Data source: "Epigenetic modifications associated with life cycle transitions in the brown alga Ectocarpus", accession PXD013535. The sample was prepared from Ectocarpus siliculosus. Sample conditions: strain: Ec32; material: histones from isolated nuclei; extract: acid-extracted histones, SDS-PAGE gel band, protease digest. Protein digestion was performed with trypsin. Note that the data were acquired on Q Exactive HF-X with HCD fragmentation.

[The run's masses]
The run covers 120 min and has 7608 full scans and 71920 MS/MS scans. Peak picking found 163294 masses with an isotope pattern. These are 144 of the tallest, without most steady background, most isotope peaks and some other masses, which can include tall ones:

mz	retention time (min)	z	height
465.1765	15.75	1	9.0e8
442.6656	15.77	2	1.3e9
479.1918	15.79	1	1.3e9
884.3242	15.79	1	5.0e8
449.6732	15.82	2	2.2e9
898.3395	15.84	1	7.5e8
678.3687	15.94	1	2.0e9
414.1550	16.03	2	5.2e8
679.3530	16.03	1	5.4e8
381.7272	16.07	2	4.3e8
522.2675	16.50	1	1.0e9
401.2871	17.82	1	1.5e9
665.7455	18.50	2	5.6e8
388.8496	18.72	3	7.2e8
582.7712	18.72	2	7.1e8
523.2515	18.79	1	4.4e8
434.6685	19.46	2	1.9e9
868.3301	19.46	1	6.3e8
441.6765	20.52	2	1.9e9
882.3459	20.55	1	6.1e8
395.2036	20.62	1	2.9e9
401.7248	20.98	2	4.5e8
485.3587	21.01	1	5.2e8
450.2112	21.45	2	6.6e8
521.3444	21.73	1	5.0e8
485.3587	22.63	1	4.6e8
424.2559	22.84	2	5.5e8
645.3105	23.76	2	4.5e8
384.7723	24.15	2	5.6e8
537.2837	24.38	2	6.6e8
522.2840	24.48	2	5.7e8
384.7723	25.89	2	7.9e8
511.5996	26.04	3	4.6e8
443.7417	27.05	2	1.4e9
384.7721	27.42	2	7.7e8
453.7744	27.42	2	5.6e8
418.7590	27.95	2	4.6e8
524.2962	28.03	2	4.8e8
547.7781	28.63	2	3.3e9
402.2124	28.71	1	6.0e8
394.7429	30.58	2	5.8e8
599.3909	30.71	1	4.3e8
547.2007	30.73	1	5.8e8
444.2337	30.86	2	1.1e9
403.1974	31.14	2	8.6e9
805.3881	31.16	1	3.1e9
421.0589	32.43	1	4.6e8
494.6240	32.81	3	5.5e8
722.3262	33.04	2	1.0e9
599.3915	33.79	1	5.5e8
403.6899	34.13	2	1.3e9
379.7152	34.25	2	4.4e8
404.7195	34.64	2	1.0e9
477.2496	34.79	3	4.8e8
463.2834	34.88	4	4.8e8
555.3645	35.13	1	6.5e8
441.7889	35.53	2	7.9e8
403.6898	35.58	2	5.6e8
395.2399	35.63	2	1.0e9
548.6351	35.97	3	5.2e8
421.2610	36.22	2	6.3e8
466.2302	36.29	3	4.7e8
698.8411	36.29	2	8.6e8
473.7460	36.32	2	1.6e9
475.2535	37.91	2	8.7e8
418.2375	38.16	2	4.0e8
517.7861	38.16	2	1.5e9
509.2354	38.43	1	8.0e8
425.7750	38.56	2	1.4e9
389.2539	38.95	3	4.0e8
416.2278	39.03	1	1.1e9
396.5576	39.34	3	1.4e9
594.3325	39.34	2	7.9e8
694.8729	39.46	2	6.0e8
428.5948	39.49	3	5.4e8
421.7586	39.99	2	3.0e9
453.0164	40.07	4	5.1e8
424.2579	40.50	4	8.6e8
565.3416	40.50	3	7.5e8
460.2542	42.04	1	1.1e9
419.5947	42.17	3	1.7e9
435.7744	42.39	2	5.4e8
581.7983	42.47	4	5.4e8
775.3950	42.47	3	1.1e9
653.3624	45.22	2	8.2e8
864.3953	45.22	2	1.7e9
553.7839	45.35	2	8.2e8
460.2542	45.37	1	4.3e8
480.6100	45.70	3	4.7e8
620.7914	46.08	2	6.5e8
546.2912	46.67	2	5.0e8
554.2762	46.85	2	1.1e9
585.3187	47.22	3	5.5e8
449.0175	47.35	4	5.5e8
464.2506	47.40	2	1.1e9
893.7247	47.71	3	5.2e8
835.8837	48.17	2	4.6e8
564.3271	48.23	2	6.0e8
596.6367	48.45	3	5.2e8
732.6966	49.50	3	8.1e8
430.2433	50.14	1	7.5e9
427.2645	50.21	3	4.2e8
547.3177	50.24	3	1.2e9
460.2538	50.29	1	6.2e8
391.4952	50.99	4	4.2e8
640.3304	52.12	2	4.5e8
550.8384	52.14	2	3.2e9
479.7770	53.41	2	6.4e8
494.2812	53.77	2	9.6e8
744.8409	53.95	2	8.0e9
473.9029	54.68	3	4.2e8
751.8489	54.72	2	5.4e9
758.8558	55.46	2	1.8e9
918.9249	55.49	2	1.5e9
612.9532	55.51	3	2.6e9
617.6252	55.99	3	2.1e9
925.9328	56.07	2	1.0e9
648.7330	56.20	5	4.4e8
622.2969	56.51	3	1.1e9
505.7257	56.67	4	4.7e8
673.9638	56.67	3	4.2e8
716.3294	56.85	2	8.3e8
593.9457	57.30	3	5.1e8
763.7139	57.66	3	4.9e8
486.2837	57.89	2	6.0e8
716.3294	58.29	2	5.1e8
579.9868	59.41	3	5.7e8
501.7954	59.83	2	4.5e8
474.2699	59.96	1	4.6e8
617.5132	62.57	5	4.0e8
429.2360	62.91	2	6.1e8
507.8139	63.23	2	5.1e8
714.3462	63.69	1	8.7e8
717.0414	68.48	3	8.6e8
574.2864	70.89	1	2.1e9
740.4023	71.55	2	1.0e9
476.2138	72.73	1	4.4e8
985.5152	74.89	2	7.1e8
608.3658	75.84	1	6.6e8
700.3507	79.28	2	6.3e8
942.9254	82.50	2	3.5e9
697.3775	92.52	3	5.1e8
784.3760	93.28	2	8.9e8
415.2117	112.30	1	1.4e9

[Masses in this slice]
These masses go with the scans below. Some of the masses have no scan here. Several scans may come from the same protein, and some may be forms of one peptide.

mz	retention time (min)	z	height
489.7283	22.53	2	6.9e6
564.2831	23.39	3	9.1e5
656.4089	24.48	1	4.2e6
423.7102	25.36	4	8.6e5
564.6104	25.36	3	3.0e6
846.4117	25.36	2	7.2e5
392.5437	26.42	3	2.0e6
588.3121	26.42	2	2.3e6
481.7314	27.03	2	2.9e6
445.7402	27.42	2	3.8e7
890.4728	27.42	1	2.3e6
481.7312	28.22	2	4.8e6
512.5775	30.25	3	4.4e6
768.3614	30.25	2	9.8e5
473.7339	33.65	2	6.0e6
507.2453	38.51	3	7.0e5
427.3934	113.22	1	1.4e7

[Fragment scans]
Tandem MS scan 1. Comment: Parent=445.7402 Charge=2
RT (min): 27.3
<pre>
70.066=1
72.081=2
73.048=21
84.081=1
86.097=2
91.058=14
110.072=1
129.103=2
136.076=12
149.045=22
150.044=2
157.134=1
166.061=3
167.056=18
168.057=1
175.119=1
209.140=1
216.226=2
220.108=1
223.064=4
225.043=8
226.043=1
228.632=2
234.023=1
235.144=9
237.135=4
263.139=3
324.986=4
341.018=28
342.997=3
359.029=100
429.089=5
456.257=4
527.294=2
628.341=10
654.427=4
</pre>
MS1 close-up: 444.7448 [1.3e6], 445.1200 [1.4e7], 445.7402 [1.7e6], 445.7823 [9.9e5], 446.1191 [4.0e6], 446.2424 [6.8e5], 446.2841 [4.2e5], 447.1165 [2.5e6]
Peak assignments: 136.08: imm(Y); 628.34: y6; 235.14: a2; 456.26: y4; 263.14: b2; 72.08: imm(V); 527.29: y5; 228.63: y4^2+; 175.12: y1; 70.07: imm(P)
Peptide: YVTAPSPR, 90%
From: RRM domain-containing protein (Esi_0079_0044, D7G6S0)

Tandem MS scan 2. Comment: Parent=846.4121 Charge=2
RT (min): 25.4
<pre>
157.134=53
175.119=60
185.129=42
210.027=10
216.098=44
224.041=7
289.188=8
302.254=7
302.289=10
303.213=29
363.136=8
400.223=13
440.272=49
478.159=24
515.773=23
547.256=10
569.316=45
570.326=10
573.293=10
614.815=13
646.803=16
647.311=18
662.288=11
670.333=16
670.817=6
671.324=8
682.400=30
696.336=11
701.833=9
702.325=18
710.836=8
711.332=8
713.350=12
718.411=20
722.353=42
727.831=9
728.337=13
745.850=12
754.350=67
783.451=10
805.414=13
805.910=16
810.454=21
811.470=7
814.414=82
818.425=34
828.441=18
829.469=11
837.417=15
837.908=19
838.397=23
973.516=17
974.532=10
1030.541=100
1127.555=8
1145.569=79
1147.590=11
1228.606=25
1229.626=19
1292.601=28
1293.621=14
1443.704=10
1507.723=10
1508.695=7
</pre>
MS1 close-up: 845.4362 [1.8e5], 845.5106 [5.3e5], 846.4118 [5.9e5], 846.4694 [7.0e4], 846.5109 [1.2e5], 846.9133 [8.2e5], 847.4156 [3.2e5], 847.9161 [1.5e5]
Peak assignments: 1030.54: y8; 814.41: prec-CH4SO^2+; 1145.57: y9; 754.35: y12^2+; 175.12: y1; 157.13: a2; 440.27: y3; 569.32: y4; 216.10: int(SQ); 185.13: b2; 722.35: y12-CH4SO^2+; 682.40: y5; 303.21: y2; 1292.60: y10; 1228.61: y10-CH4SO; 478.16: int(SQM[+15.9949]N[+0.9840]); 515.77: y8^2+; 810.45: y6; 837.91: prec-NH3^2+; 702.33: y11-NH3^2+; 973.52: y7; 646.80: y10^2+; 837.42: prec-H2O^2+; 400.22: b4; 662.29: b6; 573.29: y9^2+; 547.26: b5; 1443.70: y12-CH4SO; 701.83: y11-H2O^2+; 1127.56: y9-H2O; 363.14: int(SQM[+15.9949]); 711.33: y11^2+ isotope; 710.84: y11^2+
Peptide: AISQM[+15.9949]N[+0.9840]GYQIEHKR, 99%
From: RRM domain-containing protein (Esi_0079_0044, D7G6S0)

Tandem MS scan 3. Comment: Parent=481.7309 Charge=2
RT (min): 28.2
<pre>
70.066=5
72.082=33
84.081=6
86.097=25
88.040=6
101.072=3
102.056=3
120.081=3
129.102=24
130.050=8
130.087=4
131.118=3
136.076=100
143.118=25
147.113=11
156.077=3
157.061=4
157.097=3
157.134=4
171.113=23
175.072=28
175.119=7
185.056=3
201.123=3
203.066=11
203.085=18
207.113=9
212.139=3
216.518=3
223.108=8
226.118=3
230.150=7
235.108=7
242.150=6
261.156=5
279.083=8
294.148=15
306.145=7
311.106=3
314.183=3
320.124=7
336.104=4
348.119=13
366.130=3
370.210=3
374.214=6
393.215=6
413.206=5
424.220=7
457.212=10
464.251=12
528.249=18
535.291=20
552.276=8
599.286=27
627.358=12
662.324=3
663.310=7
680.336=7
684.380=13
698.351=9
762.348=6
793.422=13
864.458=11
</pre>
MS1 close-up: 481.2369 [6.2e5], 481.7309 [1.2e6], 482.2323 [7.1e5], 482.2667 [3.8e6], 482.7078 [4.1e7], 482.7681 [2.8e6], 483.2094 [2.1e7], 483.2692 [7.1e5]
Peak assignments: 72.08: imm(V); 684.38: y8; 627.36: y7; 279.08: b2; 175.12: y1; 374.21: y4; 70.07: imm(P); 336.10: b3; 314.18: y7^2+
Peptide: M[+15.9949]MGPGVAAGR, 55%; else MM[+15.9949]GPGVAAGR, 35%
The fragments leave the site open.
From: RRM domain-containing protein (Esi_0079_0044, D7G6S0)
Another precursor seems to contribute: VALQQYNK (2+), giving 147.11: y1; 171.11: b2; 261.16: y2; 424.22: y3; 552.28: y4; 680.34: y5; 793.42: y6; 864.46: y7

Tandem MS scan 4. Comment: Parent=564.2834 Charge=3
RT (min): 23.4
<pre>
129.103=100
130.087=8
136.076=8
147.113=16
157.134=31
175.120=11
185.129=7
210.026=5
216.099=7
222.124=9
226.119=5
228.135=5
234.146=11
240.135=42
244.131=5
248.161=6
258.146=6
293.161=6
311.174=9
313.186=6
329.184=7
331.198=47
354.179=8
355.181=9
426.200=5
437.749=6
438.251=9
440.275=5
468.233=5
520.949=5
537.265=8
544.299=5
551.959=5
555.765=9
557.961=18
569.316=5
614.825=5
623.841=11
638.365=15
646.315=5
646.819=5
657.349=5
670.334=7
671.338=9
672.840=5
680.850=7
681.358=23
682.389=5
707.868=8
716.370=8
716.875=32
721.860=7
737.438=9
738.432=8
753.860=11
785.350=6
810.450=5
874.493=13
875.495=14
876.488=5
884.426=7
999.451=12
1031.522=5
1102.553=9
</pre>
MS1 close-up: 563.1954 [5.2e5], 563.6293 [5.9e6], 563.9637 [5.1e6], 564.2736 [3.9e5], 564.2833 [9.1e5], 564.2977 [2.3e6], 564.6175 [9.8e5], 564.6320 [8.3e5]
Compared with scan 2, this peptide measures about 0.98 Da lighter. Shared peaks include scan 2's b2, y1, y3, y4 and y6. Shifted by that mass, divided by the ion's charge: scan 2's y10^2+ to 646.32, y12^2+ to 753.86.
Peak assignments: 157.13: a2; 753.86: y12^2+; 175.12: y1; 136.08: imm(Y); 721.86: y12-CH4SO^2+; 185.13: b2; 569.32: y4; 440.28: y3; 646.82: y10^2+ isotope; 646.32: y10^2+; 810.45: y6
Peptide: AISQM[+15.9949]NGYQIEHKR, 90%
From: RRM domain-containing protein (Esi_0079_0044, D7G6S0)

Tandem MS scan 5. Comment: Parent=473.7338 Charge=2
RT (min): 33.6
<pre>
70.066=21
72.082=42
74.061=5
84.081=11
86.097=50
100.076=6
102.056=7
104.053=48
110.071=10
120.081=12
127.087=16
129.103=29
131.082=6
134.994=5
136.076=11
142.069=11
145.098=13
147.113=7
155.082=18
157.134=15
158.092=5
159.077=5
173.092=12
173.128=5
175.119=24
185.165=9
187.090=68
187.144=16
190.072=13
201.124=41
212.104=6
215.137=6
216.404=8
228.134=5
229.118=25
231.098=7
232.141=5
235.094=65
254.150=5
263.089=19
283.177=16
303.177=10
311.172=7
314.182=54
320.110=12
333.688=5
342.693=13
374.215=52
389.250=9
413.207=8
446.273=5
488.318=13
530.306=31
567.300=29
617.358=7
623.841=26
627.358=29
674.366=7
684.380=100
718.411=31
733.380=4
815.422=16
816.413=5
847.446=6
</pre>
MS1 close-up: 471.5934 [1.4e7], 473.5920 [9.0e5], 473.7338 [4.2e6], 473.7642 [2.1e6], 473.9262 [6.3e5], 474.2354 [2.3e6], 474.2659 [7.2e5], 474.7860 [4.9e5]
Peak assignments: 684.38: y8; 235.09: a2; 314.18: y7^2+; 374.22: y4; 104.05: imm(M); 72.08: imm(V); 530.31: y6; 627.36: y7; 175.12: y1; 70.07: imm(P); 263.09: b2; 155.08: int(GP); 127.09: int(GP-CO); 815.42: y9; 342.69: y8^2+; 320.11: b3; 303.18: y3; 311.17: int(GPGV); 212.10: int(GPG); 228.13: int(GVA); 254.15: int(PGV); 232.14: y2; 158.09: y1-NH3
Peptide: MMGPGVAAGR, 99%
From: RRM domain-containing protein (Esi_0079_0044, D7G6S0)

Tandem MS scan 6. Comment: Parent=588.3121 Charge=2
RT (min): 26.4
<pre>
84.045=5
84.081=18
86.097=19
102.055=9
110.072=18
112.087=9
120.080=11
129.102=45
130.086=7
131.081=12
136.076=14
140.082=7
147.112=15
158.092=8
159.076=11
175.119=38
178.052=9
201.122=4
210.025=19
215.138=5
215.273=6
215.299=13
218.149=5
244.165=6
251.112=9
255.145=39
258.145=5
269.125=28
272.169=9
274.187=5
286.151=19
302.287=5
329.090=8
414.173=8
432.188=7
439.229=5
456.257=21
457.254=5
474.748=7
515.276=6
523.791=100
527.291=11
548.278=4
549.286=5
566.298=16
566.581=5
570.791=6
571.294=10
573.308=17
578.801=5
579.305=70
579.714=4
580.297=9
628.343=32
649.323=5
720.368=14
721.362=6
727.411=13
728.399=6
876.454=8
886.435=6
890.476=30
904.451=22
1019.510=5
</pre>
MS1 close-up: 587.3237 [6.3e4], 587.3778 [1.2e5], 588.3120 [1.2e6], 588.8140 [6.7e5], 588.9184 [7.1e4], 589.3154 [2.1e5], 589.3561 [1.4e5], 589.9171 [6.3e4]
Relative to scan 1, the neutral mass is about 285.14 Da heavier. Shared peaks include scan 1's y1, y4, y5 and y6. Shifted by that mass: that scan's b2 to 548.28 (b4 here).
Peak assignments: 523.79: y9^2+; 579.31: prec-H2O^2+; 255.15: y2-NH3; 175.12: y1; 628.34: y6; 890.48: y8; 269.13: b2-NH3; 904.45: b8; 456.26: y4; 286.15: b2; 720.37: b6; 136.08: imm(Y); 727.41: y7; 527.29: y5; 112.09: imm(R-NH3); 102.06: a1; 272.17: y2; 876.45: a8; 158.09: y1-NH3; 432.19: b3-NH3; 515.28: y9-NH3^2+; 886.44: b8-H2O; 649.32: b5; 84.05: imm(E-H2O); 439.23: y4-NH3; 201.12: int(VT); 548.28: b4
Peptide: ERYVTAPSPR, 99%
From: RRM domain-containing protein (Esi_0079_0044, D7G6S0)

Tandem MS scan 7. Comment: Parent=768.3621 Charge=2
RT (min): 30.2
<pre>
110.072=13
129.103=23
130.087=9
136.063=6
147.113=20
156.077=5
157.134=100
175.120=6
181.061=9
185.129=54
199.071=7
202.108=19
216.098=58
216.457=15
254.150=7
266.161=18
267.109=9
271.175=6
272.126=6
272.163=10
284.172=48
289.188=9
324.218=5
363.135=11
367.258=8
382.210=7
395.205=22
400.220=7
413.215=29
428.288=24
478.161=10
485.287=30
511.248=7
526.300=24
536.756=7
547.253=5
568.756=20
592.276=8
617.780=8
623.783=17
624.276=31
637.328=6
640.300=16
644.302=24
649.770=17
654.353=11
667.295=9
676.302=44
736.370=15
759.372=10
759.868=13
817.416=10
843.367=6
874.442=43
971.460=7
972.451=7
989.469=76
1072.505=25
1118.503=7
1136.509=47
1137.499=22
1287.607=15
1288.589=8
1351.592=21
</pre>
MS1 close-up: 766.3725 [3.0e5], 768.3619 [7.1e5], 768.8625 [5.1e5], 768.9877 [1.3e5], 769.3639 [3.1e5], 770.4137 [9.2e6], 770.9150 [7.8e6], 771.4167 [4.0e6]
Against scan 2, the neutral mass is about 156.10 Da lighter. Shared peaks include scan 2's b2, b4 and b5. Moved by the same mass: scan 2's y2 to 147.11 (y1 here), y3 to 284.17 (y2 here), y4 to 413.22 (y3 here), y5 to 526.30 (y4 here), y6 to 654.35 (y5 here).
Peak assignments: 157.13: a2; 989.47: y8; 216.10: int(SQ); 185.13: b2; 284.17: y2; 1136.51: y9; 676.30: y11^2+; 874.44: y7; 624.28: y10-NH3^2+; 413.22: y3; 1072.51: y9-CH4SO; 644.30: y11-CH4SO^2+; 526.30: y4; 129.10: y1-H2O; 395.21: y3-H2O; 1351.59: y11; 147.11: y1; 568.76: y9^2+; 266.16: y2-H2O; 623.78: y10-H2O^2+; 110.07: imm(H); 363.14: int(SQM[+15.9949]); 654.35: y5; 478.16: int(SQM[+15.9949]N[+0.9840]); 272.16: b3; 817.42: y6; 267.11: int(EH); 130.09: y1-NH3; 667.30: y11-H2O^2+; 971.46: y8-H2O; 1118.50: y9-H2O; 400.22: b4; 382.21: b4-H2O; 536.76: y9-CH4SO^2+; 254.15: b3-H2O; 972.45: y8-NH3; 637.33: y5-NH3; 547.25: b5
Peptide: AISQM[+15.9949]N[+0.9840]GYQIEHK, 99%
From: RRM domain-containing protein (Esi_0079_0044, D7G6S0)

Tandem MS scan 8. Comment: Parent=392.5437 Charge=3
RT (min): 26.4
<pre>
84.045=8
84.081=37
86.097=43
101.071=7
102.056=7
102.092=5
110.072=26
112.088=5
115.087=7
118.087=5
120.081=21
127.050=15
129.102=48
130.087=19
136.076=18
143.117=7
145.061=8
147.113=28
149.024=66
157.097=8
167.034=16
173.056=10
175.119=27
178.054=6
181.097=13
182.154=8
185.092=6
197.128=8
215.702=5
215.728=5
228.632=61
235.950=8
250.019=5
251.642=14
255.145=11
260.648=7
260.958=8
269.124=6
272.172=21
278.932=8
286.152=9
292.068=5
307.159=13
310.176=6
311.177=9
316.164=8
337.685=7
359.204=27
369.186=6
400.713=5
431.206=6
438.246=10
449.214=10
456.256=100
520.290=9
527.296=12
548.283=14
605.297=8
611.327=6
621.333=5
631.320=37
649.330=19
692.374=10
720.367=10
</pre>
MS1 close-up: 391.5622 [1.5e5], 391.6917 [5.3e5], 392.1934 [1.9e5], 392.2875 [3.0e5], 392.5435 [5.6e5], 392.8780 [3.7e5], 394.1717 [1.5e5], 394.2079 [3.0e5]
The same neutral mass as scan 6, in a different charge state and at about the same time. The peaks in common include that scan's b2, b4, b5, b6, y1, y2, y4 and y5.
Peak assignments: 456.26: y4; 228.63: y4^2+; 631.32: b5-H2O; 175.12: y1; 359.20: y3; 272.17: y2; 649.33: b5; 136.08: imm(Y); 548.28: b4; 527.30: y5; 255.15: y2-NH3; 449.21: b3; 692.37: a6; 438.25: y4-H2O; 720.37: b6; 520.29: a4; 286.15: b2; 316.16: b5-H2O^2+; 84.05: imm(E-H2O); 157.10: int(PS-CO); 102.06: a1; 269.12: b2-NH3; 185.09: int(PS); 431.21: b3-H2O; 621.33: a5; 112.09: imm(R-NH3)
Peptide: ERYVTAPSPR, 99%
From: RRM domain-containing protein (Esi_0079_0044, D7G6S0)

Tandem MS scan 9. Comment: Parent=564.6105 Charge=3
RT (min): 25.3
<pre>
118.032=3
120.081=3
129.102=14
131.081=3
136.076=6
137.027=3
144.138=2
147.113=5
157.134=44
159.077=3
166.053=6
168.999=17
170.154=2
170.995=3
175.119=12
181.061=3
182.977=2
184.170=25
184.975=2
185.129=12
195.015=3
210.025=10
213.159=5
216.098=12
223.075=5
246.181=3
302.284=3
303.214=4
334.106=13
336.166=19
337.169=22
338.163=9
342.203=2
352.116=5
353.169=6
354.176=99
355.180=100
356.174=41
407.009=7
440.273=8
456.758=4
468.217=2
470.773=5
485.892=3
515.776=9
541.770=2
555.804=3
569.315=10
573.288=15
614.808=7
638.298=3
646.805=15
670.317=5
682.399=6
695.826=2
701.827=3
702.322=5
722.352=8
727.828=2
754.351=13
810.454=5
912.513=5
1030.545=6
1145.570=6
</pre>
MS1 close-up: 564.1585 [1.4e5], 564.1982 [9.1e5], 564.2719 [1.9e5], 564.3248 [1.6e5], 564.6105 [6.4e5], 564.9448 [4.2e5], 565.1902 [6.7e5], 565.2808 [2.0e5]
Same neutral mass as scan 2, at another charge and at about the same time. Shared peaks include scan 2's y5, y6, y8, y8^2+, y9, y9^2+, y10^2+ and y12^2+.
Peak assignments: 157.13: a2; 573.29: y9^2+; 646.81: y10^2+; 754.35: y12^2+; 185.13: b2; 175.12: y1; 569.32: y4; 515.78: y8^2+; 722.35: y12-CH4SO^2+; 440.27: y3; 614.81: y10-CH4SO^2+; 682.40: y5; 1145.57: y9; 1030.55: y8; 136.08: imm(Y); 810.45: y6; 702.32: y11-NH3^2+; 303.21: y2; 638.30: y10-NH3^2+; 701.83: y11-H2O^2+
Peptide: AISQM[+15.9949]N[+0.9840]GYQIEHKR, 99%
From: RRM domain-containing protein (Esi_0079_0044, D7G6S0)

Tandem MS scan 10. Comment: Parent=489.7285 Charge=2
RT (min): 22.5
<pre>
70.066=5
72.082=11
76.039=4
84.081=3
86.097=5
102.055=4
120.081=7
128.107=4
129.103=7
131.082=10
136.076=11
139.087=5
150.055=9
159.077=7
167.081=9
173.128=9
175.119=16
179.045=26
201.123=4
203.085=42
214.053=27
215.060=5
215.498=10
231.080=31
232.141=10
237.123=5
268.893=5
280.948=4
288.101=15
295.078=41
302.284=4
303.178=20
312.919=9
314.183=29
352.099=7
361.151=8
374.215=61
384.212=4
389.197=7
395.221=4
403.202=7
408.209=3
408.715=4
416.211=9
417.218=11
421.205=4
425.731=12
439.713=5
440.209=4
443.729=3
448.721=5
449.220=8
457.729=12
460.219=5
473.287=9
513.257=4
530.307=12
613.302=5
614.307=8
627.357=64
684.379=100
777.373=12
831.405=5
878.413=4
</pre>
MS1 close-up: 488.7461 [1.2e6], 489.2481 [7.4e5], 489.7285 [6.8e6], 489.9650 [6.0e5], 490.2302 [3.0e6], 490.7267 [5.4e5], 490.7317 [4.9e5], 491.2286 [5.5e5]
Relative to scan 5, this peptide measures about 31.99 Da heavier. The peaks in common include scan 5's y1, y2, y3, y4, y6, y7, y7^2+ and y8. Shifted by that mass: that scan's b2 to 295.08, b3 to 352.10.
Peak assignments: 684.38: y8; 627.36: y7; 374.22: y4; 295.08: b2; 231.08: b2-CH4SO; 314.18: y7^2+; 303.18: y3; 175.12: y1; 288.10: b3-CH4SO; 530.31: y6; 457.73: prec-CH4SO^2+; 72.08: imm(V); 232.14: y2; 473.29: y5; 416.21: y9^2+; 352.10: b3; 70.07: imm(P); 384.21: y9-CH4SO^2+
Peptide: M[+15.9949]M[+15.9949]GPGVAAGR, 99%
From: RRM domain-containing protein (Esi_0079_0044, D7G6S0)

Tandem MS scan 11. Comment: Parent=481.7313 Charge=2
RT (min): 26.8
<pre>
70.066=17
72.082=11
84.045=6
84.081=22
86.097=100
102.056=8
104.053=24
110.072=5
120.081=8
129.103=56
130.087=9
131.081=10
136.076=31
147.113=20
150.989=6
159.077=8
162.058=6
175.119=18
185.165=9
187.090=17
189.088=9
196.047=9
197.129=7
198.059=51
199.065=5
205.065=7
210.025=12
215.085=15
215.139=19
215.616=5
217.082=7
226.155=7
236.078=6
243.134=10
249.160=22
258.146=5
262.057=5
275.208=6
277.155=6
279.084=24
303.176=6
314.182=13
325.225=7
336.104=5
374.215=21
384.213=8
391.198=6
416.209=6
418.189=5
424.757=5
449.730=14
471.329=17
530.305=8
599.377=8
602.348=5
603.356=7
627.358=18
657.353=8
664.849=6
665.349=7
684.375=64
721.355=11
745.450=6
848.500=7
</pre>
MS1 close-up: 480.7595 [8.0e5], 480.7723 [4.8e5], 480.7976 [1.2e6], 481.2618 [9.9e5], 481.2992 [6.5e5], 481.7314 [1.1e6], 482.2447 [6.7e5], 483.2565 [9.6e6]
Relative to scan 10, the neutral mass is about 15.99 Da lighter. Shared peaks include scan 10's y1, y3, y4, y6, y7, y7^2+, y8 and y9^2+. Moved by the same mass: scan 10's b2 to 279.08, b3 to 336.10.
Peak assignments: 684.38: y8; 104.05: imm(M); 279.08: b2; 374.22: y4; 175.12: y1; 627.36: y7; 70.07: imm(P); 215.09: b2-CH4SO; 449.73: prec-CH4SO^2+; 314.18: y7^2+; 72.08: imm(V); 530.31: y6; 384.21: y9-CH4SO^2+; 303.18: y3; 416.21: y9^2+; 336.10: b3
Peptide: MM[+15.9949]GPGVAAGR, 90%; else M[+15.9949]MGPGVAAGR, 10%
The fragments leave the site open.
From: RRM domain-containing protein (Esi_0079_0044, D7G6S0)

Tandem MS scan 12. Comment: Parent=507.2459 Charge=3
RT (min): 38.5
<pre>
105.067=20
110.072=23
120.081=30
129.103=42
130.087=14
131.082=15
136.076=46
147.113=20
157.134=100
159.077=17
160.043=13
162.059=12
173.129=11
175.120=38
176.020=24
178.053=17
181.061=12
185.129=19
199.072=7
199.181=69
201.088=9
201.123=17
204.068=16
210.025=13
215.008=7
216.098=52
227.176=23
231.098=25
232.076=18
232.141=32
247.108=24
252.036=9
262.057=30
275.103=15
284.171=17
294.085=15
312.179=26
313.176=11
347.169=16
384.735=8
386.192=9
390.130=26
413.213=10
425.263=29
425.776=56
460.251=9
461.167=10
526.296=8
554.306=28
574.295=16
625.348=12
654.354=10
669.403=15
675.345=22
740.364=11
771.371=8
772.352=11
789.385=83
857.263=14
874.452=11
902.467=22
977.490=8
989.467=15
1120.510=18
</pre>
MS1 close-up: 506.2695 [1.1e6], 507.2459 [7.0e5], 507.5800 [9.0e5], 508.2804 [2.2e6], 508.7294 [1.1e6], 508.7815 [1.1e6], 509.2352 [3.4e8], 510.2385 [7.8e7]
Relative to scan 7, this peptide measures about 15.99 Da lighter. The peaks in common include scan 7's b2, y1, y2, y3, y4, y5, y7 and y8. Shifted by that mass: that scan's y9 to 1120.51.
Peak assignments: 157.13: a2; 136.08: imm(Y); 129.10: y1-H2O; 110.07: imm(H); 147.11: y1; 185.13: b2; 1120.51: y9; 284.17: y2; 989.47: y8; 130.09: y1-NH3; 874.45: y7; 413.21: y3; 654.35: y5; 526.30: y4
Peptide: AISQMN[+0.9840]GYQIEHK, 98%
From: RRM domain-containing protein (Esi_0079_0044, D7G6S0)

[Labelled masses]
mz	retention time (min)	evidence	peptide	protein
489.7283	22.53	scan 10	M[+15.9949]M[+15.9949]GPGVAAGR	RRM domain-containing protein (D7G6S0)
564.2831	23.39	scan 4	AISQM[+15.9949]NGYQIEHKR	RRM domain-containing protein (D7G6S0)
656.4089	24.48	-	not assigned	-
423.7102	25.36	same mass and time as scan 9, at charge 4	AISQM[+15.9949]N[+0.9840]GYQIEHKR	RRM domain-containing protein (D7G6S0)
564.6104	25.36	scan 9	AISQM[+15.9949]N[+0.9840]GYQIEHKR	RRM domain-containing protein (D7G6S0)
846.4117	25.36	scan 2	AISQM[+15.9949]N[+0.9840]GYQIEHKR	RRM domain-containing protein (D7G6S0)
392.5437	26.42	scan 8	ERYVTAPSPR	RRM domain-containing protein (D7G6S0)
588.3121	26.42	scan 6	ERYVTAPSPR	RRM domain-containing protein (D7G6S0)
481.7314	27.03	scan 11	MM[+15.9949]GPGVAAGR (site uncertain)	RRM domain-containing protein (D7G6S0)
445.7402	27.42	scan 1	YVTAPSPR	RRM domain-containing protein (D7G6S0)
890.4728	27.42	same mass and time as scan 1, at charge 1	YVTAPSPR	RRM domain-containing protein (D7G6S0)
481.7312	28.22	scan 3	M[+15.9949]MGPGVAAGR (site uncertain)	RRM domain-containing protein (D7G6S0)
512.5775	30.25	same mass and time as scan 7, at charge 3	AISQM[+15.9949]N[+0.9840]GYQIEHK	RRM domain-containing protein (D7G6S0)
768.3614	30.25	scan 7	AISQM[+15.9949]N[+0.9840]GYQIEHK	RRM domain-containing protein (D7G6S0)
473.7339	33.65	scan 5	MMGPGVAAGR	RRM domain-containing protein (D7G6S0)
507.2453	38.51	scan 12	AISQMN[+0.9840]GYQIEHK	RRM domain-containing protein (D7G6S0)
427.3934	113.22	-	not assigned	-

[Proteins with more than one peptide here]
- Scans 1, 2, 3, 4, 5, 6, 7, 8, 9, 10, 11 and 12: 5 peptides of RRM domain-containing protein (Esi_0079_0044, D7G6S0). These scans cover residues 218-231 and 243-262 of its 473 residues.